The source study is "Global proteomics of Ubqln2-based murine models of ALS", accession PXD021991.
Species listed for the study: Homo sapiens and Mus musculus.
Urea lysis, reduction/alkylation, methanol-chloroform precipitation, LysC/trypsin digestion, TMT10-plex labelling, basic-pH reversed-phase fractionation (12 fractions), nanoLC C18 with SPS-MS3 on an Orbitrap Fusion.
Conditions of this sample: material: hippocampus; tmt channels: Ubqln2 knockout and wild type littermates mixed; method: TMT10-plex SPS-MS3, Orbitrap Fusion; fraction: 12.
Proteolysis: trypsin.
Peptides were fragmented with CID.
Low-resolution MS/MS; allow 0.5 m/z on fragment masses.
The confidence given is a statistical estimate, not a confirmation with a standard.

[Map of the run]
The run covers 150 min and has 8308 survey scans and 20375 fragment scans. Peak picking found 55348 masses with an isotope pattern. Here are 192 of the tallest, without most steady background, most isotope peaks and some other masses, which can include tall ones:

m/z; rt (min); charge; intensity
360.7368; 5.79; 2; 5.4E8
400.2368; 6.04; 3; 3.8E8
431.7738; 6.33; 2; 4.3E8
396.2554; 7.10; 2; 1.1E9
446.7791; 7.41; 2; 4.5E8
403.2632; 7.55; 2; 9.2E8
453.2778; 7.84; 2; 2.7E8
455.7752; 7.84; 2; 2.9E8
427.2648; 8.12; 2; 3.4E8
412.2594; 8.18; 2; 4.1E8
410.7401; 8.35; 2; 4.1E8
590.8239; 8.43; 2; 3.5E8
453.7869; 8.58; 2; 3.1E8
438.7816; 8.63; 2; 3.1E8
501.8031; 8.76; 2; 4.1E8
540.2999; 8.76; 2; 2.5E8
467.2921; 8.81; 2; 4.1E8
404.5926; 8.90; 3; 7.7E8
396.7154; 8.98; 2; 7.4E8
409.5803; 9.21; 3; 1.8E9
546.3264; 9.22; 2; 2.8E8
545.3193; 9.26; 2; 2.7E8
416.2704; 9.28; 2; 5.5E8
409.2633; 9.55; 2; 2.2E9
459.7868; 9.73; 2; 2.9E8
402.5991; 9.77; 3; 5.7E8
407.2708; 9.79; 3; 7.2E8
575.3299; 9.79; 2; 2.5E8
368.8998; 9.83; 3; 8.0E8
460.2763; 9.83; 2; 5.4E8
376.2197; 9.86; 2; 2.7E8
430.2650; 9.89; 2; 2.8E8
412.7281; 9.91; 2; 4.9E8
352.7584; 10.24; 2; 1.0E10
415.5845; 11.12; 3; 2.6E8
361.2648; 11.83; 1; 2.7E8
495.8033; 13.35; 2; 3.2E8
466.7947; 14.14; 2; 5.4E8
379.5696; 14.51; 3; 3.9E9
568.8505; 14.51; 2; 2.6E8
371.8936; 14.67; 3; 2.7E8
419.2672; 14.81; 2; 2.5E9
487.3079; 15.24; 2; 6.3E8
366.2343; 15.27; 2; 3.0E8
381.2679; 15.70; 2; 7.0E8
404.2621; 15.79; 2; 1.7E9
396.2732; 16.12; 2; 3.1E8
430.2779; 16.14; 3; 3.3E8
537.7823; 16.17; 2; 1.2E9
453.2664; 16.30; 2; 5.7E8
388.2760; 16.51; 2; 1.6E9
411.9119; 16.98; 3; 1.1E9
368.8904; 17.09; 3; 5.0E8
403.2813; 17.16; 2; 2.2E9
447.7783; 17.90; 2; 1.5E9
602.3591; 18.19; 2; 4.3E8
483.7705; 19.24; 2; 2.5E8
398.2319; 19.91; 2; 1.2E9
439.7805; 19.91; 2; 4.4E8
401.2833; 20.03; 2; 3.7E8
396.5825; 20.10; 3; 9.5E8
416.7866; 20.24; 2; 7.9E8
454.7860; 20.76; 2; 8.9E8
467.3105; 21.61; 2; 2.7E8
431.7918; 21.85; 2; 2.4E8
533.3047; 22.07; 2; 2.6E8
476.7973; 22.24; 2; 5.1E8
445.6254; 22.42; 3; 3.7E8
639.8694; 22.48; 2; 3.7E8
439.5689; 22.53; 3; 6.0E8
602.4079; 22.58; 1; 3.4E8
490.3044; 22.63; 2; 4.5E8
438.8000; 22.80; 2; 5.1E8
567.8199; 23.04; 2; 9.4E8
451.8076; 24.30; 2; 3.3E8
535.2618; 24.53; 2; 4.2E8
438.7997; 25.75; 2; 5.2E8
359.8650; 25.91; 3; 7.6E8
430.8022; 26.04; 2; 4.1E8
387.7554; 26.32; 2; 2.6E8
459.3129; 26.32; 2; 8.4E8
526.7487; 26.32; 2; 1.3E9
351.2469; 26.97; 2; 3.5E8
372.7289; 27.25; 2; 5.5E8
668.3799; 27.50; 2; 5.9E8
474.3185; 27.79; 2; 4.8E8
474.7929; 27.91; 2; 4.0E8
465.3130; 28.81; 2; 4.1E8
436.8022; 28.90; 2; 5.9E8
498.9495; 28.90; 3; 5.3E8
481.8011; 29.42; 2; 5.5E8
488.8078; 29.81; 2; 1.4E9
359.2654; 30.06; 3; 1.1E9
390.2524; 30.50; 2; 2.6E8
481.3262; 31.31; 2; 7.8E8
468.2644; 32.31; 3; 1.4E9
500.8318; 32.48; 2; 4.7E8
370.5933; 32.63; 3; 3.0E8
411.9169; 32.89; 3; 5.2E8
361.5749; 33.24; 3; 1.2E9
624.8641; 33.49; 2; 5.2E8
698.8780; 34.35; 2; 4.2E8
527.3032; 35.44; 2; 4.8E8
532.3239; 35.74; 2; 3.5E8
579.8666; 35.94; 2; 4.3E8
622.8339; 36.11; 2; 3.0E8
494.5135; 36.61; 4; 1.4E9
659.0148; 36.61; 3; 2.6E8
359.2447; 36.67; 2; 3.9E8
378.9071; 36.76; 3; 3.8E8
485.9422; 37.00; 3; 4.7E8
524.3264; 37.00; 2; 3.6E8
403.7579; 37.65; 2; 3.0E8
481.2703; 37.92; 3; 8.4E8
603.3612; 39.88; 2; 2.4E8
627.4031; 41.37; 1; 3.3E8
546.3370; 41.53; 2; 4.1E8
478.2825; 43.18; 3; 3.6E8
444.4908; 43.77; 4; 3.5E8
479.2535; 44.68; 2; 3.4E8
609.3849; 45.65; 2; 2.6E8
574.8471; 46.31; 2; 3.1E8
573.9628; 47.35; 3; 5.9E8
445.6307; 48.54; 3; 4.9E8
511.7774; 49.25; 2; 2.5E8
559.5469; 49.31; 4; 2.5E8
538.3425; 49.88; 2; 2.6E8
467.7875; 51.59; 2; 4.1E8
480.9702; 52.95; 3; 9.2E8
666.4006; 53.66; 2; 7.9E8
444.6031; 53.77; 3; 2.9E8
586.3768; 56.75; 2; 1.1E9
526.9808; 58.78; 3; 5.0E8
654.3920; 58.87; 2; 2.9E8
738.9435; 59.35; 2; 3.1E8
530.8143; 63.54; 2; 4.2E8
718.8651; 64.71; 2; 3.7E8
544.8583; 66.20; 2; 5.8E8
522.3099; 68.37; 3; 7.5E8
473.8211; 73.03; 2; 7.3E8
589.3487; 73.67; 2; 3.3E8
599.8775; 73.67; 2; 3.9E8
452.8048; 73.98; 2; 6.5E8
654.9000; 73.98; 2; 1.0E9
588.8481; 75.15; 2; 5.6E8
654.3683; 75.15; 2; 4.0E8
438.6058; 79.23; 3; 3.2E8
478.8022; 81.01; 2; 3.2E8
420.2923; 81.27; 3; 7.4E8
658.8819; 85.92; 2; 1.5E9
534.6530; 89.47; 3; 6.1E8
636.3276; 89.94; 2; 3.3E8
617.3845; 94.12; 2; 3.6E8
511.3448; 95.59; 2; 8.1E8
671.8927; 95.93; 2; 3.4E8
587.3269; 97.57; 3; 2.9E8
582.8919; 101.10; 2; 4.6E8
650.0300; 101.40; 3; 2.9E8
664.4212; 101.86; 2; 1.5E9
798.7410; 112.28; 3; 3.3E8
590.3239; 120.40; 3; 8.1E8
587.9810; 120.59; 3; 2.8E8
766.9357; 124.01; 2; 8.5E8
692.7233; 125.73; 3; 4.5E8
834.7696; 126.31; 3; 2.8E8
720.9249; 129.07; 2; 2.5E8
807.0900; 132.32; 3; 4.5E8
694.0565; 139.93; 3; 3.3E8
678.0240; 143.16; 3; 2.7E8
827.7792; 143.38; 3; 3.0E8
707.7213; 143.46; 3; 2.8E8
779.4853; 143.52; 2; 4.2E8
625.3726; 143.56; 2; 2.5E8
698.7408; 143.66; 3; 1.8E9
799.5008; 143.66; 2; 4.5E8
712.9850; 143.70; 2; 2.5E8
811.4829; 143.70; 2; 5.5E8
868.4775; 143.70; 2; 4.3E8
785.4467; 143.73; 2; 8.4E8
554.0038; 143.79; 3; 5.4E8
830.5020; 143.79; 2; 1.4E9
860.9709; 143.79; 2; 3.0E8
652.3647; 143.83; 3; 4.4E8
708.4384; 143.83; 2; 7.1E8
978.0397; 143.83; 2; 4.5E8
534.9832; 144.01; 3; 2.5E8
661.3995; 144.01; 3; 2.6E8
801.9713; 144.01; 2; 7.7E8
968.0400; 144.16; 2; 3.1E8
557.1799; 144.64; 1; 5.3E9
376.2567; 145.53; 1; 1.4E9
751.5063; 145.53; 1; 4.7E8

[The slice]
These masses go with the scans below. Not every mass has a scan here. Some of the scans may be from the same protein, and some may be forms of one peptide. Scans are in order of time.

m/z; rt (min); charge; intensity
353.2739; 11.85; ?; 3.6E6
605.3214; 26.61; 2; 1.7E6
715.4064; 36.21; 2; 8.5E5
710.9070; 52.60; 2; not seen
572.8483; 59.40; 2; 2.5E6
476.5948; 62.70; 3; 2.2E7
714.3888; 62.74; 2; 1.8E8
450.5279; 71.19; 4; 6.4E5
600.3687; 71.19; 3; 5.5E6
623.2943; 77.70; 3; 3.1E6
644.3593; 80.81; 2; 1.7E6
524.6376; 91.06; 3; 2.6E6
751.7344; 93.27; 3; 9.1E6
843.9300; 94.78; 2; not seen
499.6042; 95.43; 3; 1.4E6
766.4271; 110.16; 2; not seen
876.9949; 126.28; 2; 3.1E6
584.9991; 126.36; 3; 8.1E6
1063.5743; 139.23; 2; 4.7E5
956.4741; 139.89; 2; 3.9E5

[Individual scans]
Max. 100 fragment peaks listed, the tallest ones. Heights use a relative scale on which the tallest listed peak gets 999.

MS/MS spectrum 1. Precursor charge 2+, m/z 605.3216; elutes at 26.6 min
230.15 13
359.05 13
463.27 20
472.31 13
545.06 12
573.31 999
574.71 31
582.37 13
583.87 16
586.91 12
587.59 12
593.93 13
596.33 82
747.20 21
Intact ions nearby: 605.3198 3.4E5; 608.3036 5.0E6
Sequence: [TMT6plex]-IEETM[Oxidation]SVR, probability 60%; none of these, probability 40%
From: Ankyrin-2 (Ank2, Q8C8R3), if the peptide is right
Labelled peaks: a3 at 573.31 | parent-H2O++ at 596.33

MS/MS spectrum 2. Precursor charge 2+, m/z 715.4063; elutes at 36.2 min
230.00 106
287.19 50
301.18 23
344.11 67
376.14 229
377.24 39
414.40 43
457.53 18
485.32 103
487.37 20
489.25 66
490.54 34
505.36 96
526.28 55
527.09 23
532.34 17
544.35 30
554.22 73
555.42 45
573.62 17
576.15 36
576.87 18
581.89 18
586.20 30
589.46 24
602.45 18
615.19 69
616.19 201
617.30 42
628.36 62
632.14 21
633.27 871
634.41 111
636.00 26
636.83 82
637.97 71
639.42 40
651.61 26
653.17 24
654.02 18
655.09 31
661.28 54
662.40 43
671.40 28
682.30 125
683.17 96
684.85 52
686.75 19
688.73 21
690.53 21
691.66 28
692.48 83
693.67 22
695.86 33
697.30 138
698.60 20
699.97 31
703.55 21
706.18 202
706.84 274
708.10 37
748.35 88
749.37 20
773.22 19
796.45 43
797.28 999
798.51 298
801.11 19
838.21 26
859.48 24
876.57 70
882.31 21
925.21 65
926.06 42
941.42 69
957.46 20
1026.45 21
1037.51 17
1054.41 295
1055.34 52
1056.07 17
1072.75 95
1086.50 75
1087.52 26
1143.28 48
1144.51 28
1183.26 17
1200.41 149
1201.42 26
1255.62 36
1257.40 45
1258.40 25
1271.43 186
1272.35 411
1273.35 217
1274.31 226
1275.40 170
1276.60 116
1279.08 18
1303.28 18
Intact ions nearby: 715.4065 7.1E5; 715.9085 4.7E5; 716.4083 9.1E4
Sequence: [TMT6plex]-GGPLQDQEK[TMT6plex], probability 99%
From: Rho guanine nucleotide exchange factor 28 (Arhgef28, P97433)
Labelled peaks: y1 at 376.14 | y2 at 505.36 | y3 at 633.27 | y4 at 748.35 | y7 at 1086.50 | b1 at 287.19 | b2 at 344.11 | b4 at 554.22 | b5 at 682.30 | b6 at 797.28 | b8 at 1054.41 | y3-H2O at 615.19 | y3-NH3 at 616.19 | a4 at 526.28 | a8 at 1026.45 | parent-H2O++ at 706.18 | y1 isotope at 377.24 | y3-NH3 isotope at 617.30 | y3 isotope at 634.41 | y4 isotope at 749.37 | b8 isotope at 1055.34 | y7 isotope at 1087.52

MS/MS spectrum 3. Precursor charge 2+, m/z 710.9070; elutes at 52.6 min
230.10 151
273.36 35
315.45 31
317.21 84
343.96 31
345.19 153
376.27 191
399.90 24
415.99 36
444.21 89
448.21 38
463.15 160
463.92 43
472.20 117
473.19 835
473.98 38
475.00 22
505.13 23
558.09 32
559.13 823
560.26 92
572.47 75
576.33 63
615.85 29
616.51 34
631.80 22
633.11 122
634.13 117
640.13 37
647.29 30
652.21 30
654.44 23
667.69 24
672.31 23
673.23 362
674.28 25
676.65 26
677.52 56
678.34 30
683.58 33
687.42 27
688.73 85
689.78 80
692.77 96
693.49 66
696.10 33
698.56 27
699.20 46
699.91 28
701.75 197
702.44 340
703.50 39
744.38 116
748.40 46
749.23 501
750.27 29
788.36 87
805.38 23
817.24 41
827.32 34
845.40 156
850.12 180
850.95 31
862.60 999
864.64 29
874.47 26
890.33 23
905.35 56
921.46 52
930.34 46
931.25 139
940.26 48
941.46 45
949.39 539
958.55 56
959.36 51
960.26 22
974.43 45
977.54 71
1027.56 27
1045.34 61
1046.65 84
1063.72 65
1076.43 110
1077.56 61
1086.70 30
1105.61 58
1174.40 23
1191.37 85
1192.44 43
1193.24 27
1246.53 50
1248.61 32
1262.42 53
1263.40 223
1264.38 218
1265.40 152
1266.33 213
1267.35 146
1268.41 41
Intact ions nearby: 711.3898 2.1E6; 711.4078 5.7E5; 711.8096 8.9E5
Sequence: [TMT6plex]-DVDGQTLSK[TMT6plex], probability 99%
From: Kelch-like protein 3 (Klhl3, E0CZ16)
Labelled peaks: y1 at 376.27 | y2 at 463.15 | y3 at 576.33 | y4 at 677.52 | y6 at 862.60 | y7 at 977.54 | y8 at 1076.43 | b1 at 345.19 | b2 at 444.21 | b3 at 559.13 | b5 at 744.38 | b6 at 845.40 | b7 at 958.55 | y5-NH3 at 788.36 | b6-H2O at 827.32 | b8-H2O at 1027.56 | a1 at 317.21 | parent-H2O++ at 701.75 | b3 isotope at 560.26 | y4 isotope at 678.34 | y8 isotope at 1077.56

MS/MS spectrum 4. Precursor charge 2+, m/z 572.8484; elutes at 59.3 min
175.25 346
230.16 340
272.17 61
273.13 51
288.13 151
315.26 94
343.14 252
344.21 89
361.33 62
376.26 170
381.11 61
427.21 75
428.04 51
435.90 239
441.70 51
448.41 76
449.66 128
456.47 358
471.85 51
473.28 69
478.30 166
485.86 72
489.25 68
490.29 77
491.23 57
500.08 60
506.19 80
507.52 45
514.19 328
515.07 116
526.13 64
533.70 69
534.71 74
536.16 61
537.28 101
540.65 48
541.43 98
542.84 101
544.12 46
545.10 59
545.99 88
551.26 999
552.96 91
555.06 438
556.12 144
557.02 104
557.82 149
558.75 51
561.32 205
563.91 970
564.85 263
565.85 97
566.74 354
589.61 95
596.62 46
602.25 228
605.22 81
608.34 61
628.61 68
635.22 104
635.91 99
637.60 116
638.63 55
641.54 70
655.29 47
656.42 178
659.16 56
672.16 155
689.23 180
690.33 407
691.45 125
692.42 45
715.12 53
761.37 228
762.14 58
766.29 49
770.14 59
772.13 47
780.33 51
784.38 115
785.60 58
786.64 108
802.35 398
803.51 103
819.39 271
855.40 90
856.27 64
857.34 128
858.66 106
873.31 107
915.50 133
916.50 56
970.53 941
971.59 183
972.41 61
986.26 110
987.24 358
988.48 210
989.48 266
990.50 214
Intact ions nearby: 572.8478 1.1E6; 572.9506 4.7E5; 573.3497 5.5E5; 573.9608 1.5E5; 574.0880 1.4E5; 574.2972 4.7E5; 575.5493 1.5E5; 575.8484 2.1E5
Sequence: [TMT6plex]-LLVTQADR, probability 98%
From: Rho guanine nucleotide exchange factor 28 (Arhgef28, P97433)
Labelled peaks: y1 at 175.25 | y4 at 489.25 | y6 at 689.23 | y7 at 802.35 | b1 at 343.14 | b2 at 456.47 | b3 at 555.06 | b4 at 656.42 | b6 at 855.40 | b7 at 970.53 | y2-H2O at 272.17 | b3-H2O at 537.28 | a1 at 315.26 | b5 or y7-H2O at 784.38 | parent-H2O++ at 563.91 | b3 isotope at 556.12 | y7 isotope at 803.51 | b6 isotope at 856.27 | b7 isotope at 971.59

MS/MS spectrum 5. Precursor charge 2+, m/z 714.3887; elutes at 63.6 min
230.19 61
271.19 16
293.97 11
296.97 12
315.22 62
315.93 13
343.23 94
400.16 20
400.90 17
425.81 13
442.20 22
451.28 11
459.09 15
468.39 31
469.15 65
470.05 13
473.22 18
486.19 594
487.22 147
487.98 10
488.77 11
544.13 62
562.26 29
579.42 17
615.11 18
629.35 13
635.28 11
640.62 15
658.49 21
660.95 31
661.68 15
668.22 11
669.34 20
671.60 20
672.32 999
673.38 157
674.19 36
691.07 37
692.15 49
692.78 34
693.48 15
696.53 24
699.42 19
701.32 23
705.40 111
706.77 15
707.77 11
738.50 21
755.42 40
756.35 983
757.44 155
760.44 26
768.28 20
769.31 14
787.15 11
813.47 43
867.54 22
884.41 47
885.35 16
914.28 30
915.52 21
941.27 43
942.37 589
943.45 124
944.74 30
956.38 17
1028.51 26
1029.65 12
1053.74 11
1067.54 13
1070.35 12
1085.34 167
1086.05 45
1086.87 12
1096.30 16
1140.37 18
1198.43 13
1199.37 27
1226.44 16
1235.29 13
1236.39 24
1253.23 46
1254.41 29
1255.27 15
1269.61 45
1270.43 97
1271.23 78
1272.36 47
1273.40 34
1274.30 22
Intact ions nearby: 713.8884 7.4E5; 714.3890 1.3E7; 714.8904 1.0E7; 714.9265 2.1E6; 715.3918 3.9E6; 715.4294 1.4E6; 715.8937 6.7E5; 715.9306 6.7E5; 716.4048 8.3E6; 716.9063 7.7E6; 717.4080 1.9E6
Sequence: [TMT6plex]-LGSGPDGEPTIR, probability 99%
From: Protein kinase C gamma type (Prkcg, P63318)
Labelled peaks: y4 at 486.19 | y6 at 672.32 | y8 at 884.41 | y9 at 941.27 | y10 at 1028.51 | y11 at 1085.34 | b1 at 343.23 | b4 at 544.13 | b6 at 756.35 | b7 at 813.47 | b8 at 942.37 | b6-H2O at 738.50 | a1 at 315.22 | parent-H2O++ at 705.40 | y6 isotope at 673.38 | b6 isotope at 757.44 | y8 isotope at 885.35 | b8 isotope at 943.45 | y10 isotope at 1029.65

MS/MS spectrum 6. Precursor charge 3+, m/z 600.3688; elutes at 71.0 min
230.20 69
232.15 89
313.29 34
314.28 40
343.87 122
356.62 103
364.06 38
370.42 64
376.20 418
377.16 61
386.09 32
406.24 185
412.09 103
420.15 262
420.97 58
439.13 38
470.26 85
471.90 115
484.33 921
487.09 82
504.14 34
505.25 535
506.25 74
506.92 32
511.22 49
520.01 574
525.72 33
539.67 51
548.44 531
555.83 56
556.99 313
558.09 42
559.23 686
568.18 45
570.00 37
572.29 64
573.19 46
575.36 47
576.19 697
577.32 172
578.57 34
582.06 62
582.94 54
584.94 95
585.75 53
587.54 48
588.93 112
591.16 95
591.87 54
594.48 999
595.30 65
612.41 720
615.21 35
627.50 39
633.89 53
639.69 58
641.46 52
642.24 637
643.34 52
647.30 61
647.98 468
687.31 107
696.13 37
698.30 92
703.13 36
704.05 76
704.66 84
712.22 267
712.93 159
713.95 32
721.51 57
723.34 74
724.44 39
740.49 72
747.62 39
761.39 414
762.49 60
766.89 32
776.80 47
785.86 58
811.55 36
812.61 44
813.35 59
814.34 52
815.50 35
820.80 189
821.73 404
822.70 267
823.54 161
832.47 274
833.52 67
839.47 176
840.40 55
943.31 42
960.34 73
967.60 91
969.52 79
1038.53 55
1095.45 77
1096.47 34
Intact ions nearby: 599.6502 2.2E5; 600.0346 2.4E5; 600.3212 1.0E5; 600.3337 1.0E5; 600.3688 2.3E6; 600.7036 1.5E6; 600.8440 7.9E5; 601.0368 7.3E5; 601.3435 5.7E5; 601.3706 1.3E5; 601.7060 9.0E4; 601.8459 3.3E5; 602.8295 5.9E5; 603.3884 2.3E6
Sequence: [TMT6plex]-RLQLVQAGQAEK[TMT6plex], probability 99%
From: Phenylalanine--tRNA ligase alpha subunit (Farsa, Q8C0C7)
Labelled peaks: y1 at 376.20 | y2 at 505.25 | y3 at 576.19 | y5 at 761.39 | y6 at 832.47 | b3 at 627.50 | b4 at 740.49 | b5 at 839.47 | b5++ at 420.15 | b6 at 967.60 | b6++ at 484.33 | b7 at 1038.53 | b7++ at 520.01 | b8++ at 548.44 | b9++ at 612.41 | b10++ at 647.98 | b11++ at 712.22 | y3-NH3 at 559.23 | y4-NH3 at 687.31 | y7-H2O++ at 471.90 | y11-H2O++ at 698.30 | parent-H2O+++ at 594.48 | y1 isotope at 377.16 | y2 isotope at 506.25 | y3 isotope at 577.32 | y5 isotope at 762.49 | y6 isotope at 833.52 | b5 isotope at 840.40

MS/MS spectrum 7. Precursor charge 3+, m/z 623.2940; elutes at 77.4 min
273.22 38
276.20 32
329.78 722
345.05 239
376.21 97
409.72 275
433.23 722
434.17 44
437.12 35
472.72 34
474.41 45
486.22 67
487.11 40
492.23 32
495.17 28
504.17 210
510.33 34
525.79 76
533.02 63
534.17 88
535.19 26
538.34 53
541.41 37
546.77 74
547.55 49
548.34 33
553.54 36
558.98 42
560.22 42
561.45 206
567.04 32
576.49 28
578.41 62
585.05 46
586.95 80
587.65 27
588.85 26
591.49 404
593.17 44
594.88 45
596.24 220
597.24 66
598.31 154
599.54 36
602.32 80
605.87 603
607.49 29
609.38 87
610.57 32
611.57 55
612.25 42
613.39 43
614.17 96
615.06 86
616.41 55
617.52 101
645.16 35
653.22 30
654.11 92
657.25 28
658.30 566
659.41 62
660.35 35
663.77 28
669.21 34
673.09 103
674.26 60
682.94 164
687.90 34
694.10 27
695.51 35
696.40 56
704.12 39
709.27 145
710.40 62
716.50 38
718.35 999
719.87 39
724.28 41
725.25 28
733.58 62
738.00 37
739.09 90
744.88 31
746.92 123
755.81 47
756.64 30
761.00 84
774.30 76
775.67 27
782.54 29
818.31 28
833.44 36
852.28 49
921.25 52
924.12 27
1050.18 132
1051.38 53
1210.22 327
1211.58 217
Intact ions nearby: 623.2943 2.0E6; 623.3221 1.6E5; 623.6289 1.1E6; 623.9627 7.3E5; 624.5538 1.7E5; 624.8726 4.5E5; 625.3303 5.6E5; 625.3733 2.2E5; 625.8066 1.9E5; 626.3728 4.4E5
Sequence: C[Carbamidomethyl]HEFVTFEC[Carbamidomethyl]PGAGK[TMT6plex], probability 99%
From: Protein kinase C gamma type (Prkcg, P63318)
Labelled peaks: y1 at 376.21 | y2 at 433.23 | y3 at 504.17 | y4 at 561.45 | y5 at 658.30 | y5++ at 329.78 | y6 at 818.31 | y6++ at 409.72 | y9++ at 598.31 | b5 at 673.09 | b6 at 774.30 | b7 at 921.25 | b8 at 1050.18 | b9 at 1210.22 | b9++ at 605.87 | b10++ at 654.11 | b11++ at 682.94 | b12++ at 718.35 | b13++ at 746.92 | b12-H2O++ at 709.27 | parent-H2O+++ at 617.52 | y2 isotope at 434.17 | y5 isotope at 659.41

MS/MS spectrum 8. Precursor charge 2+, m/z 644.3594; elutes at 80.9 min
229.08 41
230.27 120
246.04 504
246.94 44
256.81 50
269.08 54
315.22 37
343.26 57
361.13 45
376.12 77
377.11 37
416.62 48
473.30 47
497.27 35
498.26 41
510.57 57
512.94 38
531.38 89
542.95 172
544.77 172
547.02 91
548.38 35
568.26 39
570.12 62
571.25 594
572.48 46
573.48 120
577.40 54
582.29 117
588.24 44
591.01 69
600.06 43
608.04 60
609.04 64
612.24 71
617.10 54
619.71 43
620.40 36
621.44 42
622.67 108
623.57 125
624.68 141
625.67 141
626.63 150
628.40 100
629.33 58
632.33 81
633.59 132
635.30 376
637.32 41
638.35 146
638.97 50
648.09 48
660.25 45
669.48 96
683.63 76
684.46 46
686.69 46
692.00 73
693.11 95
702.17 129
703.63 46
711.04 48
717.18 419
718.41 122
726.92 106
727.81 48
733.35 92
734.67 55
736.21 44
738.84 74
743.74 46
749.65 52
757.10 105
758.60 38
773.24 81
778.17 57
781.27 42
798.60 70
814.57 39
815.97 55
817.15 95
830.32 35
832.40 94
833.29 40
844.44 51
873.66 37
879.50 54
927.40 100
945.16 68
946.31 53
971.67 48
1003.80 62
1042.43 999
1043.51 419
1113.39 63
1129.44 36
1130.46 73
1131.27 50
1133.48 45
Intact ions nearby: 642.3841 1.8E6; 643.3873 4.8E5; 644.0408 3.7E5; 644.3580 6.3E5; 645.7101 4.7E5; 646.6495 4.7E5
Sequence: [TMT6plex]-LLDGVAEDAR, probability 99%
From: Polycystin-2 (Pkd2, O35245)
Labelled peaks: y2 at 246.04 | y3 at 361.13 | y6 at 660.25 | y7 at 717.18 | y8 at 832.40 | b3 at 571.25 | b4 at 628.40 | b7 at 927.40 | b8 at 1042.43 | a1 at 315.22 | parent-H2O++ at 635.30 | y8 isotope at 833.29 | b8 isotope at 1043.51

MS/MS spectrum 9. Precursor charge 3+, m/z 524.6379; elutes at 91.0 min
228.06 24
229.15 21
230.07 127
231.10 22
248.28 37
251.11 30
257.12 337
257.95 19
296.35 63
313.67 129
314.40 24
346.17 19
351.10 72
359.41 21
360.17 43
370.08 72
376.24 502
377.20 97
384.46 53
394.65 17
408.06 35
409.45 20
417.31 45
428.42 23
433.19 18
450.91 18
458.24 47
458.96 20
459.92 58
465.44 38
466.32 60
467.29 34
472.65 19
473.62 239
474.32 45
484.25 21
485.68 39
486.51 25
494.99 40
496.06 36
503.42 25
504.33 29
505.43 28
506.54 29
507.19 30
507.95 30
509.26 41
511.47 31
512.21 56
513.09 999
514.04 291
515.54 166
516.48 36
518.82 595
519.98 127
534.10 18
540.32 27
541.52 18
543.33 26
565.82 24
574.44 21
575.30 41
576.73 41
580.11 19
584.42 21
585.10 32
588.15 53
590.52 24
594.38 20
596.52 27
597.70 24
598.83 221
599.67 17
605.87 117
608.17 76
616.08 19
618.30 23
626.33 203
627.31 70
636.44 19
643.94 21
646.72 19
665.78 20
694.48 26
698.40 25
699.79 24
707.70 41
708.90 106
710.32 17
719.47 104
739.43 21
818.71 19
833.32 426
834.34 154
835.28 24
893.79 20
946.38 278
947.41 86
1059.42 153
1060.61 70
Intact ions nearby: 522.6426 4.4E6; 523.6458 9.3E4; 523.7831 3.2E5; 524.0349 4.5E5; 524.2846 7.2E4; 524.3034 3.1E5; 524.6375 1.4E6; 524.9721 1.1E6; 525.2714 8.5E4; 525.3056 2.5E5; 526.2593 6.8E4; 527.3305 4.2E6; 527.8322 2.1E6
Sequence: [TMT6plex]-C[Carbamidomethyl]ESLNILHK[TMT6plex], probability 99%
From: NACHT and WD repeat domain-containing protein 2 (Nwd2, Q6P5U7)
Labelled peaks: y1 at 376.24 | y2 at 513.09 | y2++ at 257.12 | y3 at 626.33 | y3++ at 313.67 | y4 at 739.43 | b4 at 719.47 | b5 at 833.32 | b6 at 946.38 | b6++ at 473.62 | b7 at 1059.42 | b8++ at 598.83 | parent-H2O+++ at 518.82 | y1 isotope at 377.20 | y2 isotope at 514.04 | y3 isotope at 627.31 | b5 isotope at 834.34 | b6 isotope at 947.41 | b7 isotope at 1060.61

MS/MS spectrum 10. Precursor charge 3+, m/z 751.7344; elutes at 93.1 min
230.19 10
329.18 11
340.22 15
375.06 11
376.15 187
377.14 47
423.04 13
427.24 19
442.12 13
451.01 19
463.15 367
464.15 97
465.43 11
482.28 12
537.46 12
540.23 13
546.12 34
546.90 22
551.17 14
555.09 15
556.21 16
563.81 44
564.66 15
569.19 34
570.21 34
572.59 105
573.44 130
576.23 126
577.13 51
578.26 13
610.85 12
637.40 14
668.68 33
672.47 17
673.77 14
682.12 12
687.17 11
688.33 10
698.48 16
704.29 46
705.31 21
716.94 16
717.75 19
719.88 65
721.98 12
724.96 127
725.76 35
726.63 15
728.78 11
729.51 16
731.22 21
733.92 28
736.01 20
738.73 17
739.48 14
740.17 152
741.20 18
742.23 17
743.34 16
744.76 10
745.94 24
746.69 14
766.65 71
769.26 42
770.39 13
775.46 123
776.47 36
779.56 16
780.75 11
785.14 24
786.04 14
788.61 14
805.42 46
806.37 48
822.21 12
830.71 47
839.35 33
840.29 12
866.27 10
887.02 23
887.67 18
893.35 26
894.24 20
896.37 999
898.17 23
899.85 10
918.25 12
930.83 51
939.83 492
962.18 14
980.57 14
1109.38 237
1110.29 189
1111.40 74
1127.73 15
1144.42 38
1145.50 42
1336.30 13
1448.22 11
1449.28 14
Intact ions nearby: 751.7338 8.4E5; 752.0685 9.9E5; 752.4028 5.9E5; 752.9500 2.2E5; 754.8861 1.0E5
Sequence: [TMT6plex]-VSSSSSESEPELTQLSK[TMT6plex], probability 99%
From: Ankyrin-2 (Ank2, Q8C8R3)
Labelled peaks: y1 at 376.15 | y2 at 463.15 | y3 at 576.23 | y4 at 704.29 | y5 at 805.42 | y8 at 1144.42 | y8++ at 572.59 | b7 at 893.35 | b9 at 1109.38 | b12++ at 724.96 | b13++ at 775.46 | b14++ at 839.35 | b15++ at 896.37 | b16++ at 939.83 | y8-H2O++ at 563.81 | b9-H2O++ at 546.12 | b15-H2O++ at 887.02 | y1 isotope at 377.14 | y2 isotope at 464.15 | y3 isotope at 577.13 | y4 isotope at 705.31 | b9 isotope at 1110.29

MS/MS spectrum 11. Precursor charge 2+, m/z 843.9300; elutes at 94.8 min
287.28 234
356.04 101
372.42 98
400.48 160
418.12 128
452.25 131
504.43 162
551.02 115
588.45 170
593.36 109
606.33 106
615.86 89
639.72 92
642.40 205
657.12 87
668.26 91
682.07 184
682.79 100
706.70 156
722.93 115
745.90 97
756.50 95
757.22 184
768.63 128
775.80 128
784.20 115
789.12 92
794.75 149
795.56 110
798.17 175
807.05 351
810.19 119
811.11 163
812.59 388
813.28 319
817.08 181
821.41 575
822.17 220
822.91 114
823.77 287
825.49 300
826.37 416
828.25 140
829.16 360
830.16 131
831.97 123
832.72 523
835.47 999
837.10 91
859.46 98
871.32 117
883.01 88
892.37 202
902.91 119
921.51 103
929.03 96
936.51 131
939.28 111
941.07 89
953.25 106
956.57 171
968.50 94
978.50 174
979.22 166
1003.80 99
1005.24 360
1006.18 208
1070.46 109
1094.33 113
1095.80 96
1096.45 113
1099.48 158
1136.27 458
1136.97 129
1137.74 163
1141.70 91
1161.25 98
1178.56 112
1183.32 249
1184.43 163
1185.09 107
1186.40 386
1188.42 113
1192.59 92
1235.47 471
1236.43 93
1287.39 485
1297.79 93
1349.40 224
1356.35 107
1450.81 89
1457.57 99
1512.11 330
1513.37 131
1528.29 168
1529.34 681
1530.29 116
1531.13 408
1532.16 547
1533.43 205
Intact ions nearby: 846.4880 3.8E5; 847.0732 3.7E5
Sequence: [TMT6plex]-GLTSSC[Carbamidomethyl]GLMVNYR, probability 99%
From: Malonyl-CoA decarboxylase, mitochondrial (Mlycd, Q99J39)
Labelled peaks: y3 at 452.25 | y4 at 551.02 | y5 at 682.07 | y9 at 1099.48 | y10 at 1186.40 | y11 at 1287.39 | b7 at 892.37 | b8 at 1005.24 | b9 at 1136.27 | b10 at 1235.47 | b11 at 1349.40 | b5-H2O at 657.12 | b8 isotope at 1006.18 | b10 isotope at 1236.43

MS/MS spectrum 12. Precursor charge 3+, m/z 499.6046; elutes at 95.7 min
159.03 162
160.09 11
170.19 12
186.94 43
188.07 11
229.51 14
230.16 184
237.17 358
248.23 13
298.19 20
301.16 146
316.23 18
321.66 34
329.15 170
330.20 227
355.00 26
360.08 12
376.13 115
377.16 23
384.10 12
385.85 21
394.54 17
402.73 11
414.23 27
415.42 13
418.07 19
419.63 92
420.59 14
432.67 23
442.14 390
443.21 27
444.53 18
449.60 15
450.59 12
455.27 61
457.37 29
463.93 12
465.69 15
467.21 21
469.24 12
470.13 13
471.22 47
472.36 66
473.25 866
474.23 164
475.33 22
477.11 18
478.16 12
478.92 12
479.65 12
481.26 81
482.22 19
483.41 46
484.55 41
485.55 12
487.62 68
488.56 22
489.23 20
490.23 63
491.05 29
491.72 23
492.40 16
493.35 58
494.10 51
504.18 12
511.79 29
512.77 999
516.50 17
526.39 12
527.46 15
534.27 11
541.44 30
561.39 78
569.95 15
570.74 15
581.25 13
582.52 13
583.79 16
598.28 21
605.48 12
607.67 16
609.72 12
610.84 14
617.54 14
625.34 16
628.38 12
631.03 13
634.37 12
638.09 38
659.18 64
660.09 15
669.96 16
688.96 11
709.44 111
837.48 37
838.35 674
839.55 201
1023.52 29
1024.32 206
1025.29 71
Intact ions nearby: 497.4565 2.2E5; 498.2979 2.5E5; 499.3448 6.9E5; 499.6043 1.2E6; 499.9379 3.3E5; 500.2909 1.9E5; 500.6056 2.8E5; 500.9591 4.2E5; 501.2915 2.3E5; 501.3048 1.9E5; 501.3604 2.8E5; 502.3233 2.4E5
Sequence: [TMT6plex]-GMYGAEWPK[TMT6plex], probability 99%
From: Glycolipid transfer protein (Gltp, Q9JL62)
Labelled peaks: y1 at 376.13 | y2 at 473.25 | y2++ at 237.17 | y3 at 659.18 | y3++ at 330.20 | b4 at 638.09 | b5 at 709.44 | b6 at 838.35 | b6++ at 419.63 | b7 at 1024.32 | b7++ at 512.77 | b8++ at 561.39 | y2-H2O at 455.27 | immonium W at 159.03 | y1 isotope at 377.16 | y2 isotope at 474.23 | y3 isotope at 660.09 | b7 isotope at 1025.29

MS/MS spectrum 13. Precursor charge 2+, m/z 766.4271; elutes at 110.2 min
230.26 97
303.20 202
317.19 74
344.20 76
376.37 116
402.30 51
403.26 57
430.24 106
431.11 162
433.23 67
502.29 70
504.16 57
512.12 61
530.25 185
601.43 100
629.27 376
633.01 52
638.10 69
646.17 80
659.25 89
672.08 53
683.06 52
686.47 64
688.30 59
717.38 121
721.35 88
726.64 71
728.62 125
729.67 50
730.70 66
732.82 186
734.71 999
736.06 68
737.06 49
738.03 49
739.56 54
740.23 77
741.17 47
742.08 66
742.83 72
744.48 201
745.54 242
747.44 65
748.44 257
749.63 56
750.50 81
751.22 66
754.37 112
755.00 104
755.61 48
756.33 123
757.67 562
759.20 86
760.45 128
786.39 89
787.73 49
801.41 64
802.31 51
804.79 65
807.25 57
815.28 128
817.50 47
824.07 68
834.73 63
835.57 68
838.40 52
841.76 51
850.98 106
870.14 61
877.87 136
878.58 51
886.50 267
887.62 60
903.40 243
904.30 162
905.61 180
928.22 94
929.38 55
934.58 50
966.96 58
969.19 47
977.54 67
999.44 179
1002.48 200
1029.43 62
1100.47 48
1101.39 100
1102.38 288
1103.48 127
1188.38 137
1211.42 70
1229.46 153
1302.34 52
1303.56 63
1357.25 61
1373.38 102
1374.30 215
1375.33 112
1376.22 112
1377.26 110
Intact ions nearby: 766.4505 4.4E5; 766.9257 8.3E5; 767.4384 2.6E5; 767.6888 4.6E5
Sequence: [TMT6plex]-NSVVWALTEQR, probability 99%
From: MKIAA0297 protein (Tecpr2, Q6ZQE1)
Labelled peaks: y2 at 303.20 | y5 at 646.17 | y6 at 717.38 | y7 at 903.40 | y8 at 1002.48 | y9 at 1101.39 | y10 at 1188.38 | b1 at 344.20 | b2 at 431.11 | b3 at 530.25 | b4 at 629.27 | b5 at 815.28 | b6 at 886.50 | b7 at 999.44 | b8 at 1100.47 | b9 at 1229.46 | b3-H2O at 512.12 | a2 at 403.26 | a3 at 502.29 | parent-H2O++ at 757.67 | b6 isotope at 887.62 | y7 isotope at 904.30

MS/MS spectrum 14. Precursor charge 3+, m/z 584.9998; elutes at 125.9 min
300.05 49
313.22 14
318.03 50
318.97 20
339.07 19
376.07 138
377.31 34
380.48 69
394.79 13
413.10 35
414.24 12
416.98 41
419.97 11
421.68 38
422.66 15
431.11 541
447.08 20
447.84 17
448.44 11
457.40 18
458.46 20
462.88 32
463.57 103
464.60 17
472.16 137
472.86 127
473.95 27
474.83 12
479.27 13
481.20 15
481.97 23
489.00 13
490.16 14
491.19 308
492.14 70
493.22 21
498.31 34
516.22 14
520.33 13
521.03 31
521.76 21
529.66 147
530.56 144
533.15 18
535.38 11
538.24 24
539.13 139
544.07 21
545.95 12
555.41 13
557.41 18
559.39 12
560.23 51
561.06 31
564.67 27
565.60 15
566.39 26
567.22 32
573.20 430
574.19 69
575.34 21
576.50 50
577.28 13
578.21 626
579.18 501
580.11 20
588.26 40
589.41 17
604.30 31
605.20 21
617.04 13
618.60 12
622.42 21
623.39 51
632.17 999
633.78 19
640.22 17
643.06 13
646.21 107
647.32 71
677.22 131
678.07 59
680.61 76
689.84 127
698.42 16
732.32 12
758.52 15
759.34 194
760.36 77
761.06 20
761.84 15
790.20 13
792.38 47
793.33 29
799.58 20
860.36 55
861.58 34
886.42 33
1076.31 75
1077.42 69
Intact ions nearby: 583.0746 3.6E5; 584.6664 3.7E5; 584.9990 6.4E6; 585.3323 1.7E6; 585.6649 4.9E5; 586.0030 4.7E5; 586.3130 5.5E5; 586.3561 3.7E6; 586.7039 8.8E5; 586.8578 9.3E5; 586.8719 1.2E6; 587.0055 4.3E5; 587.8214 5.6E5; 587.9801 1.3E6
Sequence: [TMT6plex]-MTAILTTDVSDK[TMT6plex], probability 99%
From: Ankyrin-2 (Ank2, Q8C8R3)
Labelled peaks: y1 at 376.07 | y2 at 491.19 | y3 at 578.21 | y4 at 677.22 | y5 at 792.38 | b5 at 759.34 | b6 at 860.36 | b6++ at 431.11 | b8++ at 539.13 | b9++ at 588.26 | b10++ at 632.17 | b11++ at 689.84 | b7-H2O++ at 472.16 | b8-H2O++ at 529.66 | b4 or y10++ at 646.21 | y2 isotope at 492.14 | y4 isotope at 678.07 | b5 isotope at 760.36 | y5 isotope at 793.33

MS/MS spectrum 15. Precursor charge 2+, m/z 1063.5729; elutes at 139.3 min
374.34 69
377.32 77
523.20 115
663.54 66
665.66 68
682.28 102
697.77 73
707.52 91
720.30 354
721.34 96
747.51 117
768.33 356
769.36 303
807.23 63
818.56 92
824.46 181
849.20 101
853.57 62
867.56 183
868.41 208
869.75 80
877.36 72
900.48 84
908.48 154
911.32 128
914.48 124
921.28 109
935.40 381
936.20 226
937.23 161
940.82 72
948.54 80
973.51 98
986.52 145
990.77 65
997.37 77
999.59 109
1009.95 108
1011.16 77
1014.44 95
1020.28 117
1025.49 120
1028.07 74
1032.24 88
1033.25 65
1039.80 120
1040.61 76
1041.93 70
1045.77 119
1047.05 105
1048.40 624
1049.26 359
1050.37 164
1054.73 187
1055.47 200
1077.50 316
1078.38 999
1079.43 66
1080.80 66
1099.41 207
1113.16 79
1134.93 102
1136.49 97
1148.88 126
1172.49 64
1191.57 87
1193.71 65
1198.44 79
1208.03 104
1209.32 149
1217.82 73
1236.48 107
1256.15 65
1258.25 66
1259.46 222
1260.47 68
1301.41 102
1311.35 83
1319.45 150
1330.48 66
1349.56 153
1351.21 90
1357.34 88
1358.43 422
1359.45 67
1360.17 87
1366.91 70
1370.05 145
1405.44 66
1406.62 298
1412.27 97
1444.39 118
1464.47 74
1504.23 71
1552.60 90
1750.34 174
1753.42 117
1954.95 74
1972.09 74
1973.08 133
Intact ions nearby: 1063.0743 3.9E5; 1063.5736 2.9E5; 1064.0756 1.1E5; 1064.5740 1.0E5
Sequence: [TMT6plex]-GSC[Carbamidomethyl]GESQLPLVSSAFK[TMT6plex] with an M+1 precursor, probability 98%
From: Ankyrin-2 (Ank2, Q8C8R3)
Labelled peaks: y2 at 523.20 | y5 at 768.33 | y6 at 867.56 | y8 at 1077.50 | b2 at 374.34 | b5 at 720.30 | b6 at 807.23 | b7 at 935.40 | b8 at 1048.40 | y4-H2O at 663.54 | b5 isotope at 721.34 | b7 isotope at 936.20 | b8 isotope at 1049.26

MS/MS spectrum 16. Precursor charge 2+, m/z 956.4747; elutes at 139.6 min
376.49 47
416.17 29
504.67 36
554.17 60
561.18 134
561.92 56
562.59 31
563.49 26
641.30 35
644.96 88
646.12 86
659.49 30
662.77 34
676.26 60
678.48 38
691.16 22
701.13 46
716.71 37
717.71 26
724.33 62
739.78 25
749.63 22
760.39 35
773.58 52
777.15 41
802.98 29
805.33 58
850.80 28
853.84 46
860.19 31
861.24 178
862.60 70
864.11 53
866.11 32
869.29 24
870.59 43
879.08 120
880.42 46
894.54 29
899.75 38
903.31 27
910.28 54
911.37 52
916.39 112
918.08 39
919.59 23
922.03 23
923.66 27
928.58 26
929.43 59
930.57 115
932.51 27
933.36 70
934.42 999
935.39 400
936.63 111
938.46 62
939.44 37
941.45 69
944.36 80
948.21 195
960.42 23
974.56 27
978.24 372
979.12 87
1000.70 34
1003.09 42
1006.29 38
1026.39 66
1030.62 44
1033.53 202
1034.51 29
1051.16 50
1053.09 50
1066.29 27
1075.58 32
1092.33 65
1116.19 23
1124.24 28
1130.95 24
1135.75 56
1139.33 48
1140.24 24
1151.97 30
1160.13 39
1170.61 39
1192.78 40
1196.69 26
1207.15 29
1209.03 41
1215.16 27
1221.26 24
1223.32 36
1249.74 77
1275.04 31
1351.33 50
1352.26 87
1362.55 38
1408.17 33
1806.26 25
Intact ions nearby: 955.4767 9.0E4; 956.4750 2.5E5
Sequence: [Acetyl]-MELSC[Carbamidomethyl]SEVPLYGQK[TMT6plex], probability 99%
From: Rho guanine nucleotide exchange factor 28 (Arhgef28, P97433)
Labelled peaks: y3 at 561.18 | y4 at 724.33 | y6 at 934.42 | y7 at 1033.53 | y12++ at 805.33 | b3 at 416.17 | b7 at 879.08 | b8 at 978.24 | y6-H2O at 916.39 | b7-H2O at 861.24 | parent-NH3++ at 948.21 | y6 isotope at 935.39 | b8 isotope at 979.12 | y7 isotope at 1034.51

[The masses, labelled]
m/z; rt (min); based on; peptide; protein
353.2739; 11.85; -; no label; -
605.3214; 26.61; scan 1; [TMT6plex]-IEETM[Oxidation]SVR (uncertain); Ank2, if the peptide is right
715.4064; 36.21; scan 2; [TMT6plex]-GGPLQDQEK[TMT6plex]; Arhgef28
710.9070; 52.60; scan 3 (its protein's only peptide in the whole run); [TMT6plex]-DVDGQTLSK[TMT6plex]; Klhl3 (rests on one peptide)
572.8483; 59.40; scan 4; [TMT6plex]-LLVTQADR; Arhgef28
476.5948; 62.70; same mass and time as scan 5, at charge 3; [TMT6plex]-LGSGPDGEPTIR; Prkcg
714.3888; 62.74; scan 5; [TMT6plex]-LGSGPDGEPTIR; Prkcg
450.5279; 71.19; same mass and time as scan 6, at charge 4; [TMT6plex]-RLQLVQAGQAEK[TMT6plex]; Farsa
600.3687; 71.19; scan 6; [TMT6plex]-RLQLVQAGQAEK[TMT6plex]; Farsa
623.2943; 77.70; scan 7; C[Carbamidomethyl]HEFVTFEC[Carbamidomethyl]PGAGK[TMT6plex]; Prkcg
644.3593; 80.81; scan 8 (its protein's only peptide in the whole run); [TMT6plex]-LLDGVAEDAR; Pkd2 (rests on one peptide)
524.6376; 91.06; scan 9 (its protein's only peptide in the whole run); [TMT6plex]-C[Carbamidomethyl]ESLNILHK[TMT6plex]; Nwd2 (rests on one peptide)
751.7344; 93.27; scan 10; [TMT6plex]-VSSSSSESEPELTQLSK[TMT6plex]; Ank2
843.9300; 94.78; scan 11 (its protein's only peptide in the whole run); [TMT6plex]-GLTSSC[Carbamidomethyl]GLMVNYR; Mlycd (rests on one peptide)
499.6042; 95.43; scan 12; [TMT6plex]-GMYGAEWPK[TMT6plex]; Gltp
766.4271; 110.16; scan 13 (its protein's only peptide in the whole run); [TMT6plex]-NSVVWALTEQR; Tecpr2 (rests on one peptide)
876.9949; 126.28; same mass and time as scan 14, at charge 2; [TMT6plex]-MTAILTTDVSDK[TMT6plex]; Ank2
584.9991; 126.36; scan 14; [TMT6plex]-MTAILTTDVSDK[TMT6plex]; Ank2
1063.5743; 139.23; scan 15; [TMT6plex]-GSC[Carbamidomethyl]GESQLPLVSSAFK[TMT6plex] with an M+1 precursor; Ank2
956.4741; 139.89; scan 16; [Acetyl]-MELSC[Carbamidomethyl]SEVPLYGQK[TMT6plex]; Arhgef28

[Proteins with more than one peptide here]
- Scans 2, 4 and 16: 3 peptides of Rho guanine nucleotide exchange factor 28 (Arhgef28, P97433). These scans cover residues 1-14, 102-109 and 1415-1423 of its 1700 residues.
- Scans 5 and 7: 2 peptides of Protein kinase C gamma type (Prkcg, P63318). These scans cover residues 77-90 and 598-609 of its 697 residues.
- Scans 10, 14 and 15: 3 peptides of Ankyrin-2 (Ank2, Q8C8R3). These scans cover residues 1484-1495, 2306-2321 and 2619-2635 of its 3898 residues. Scan 1 may belong here too.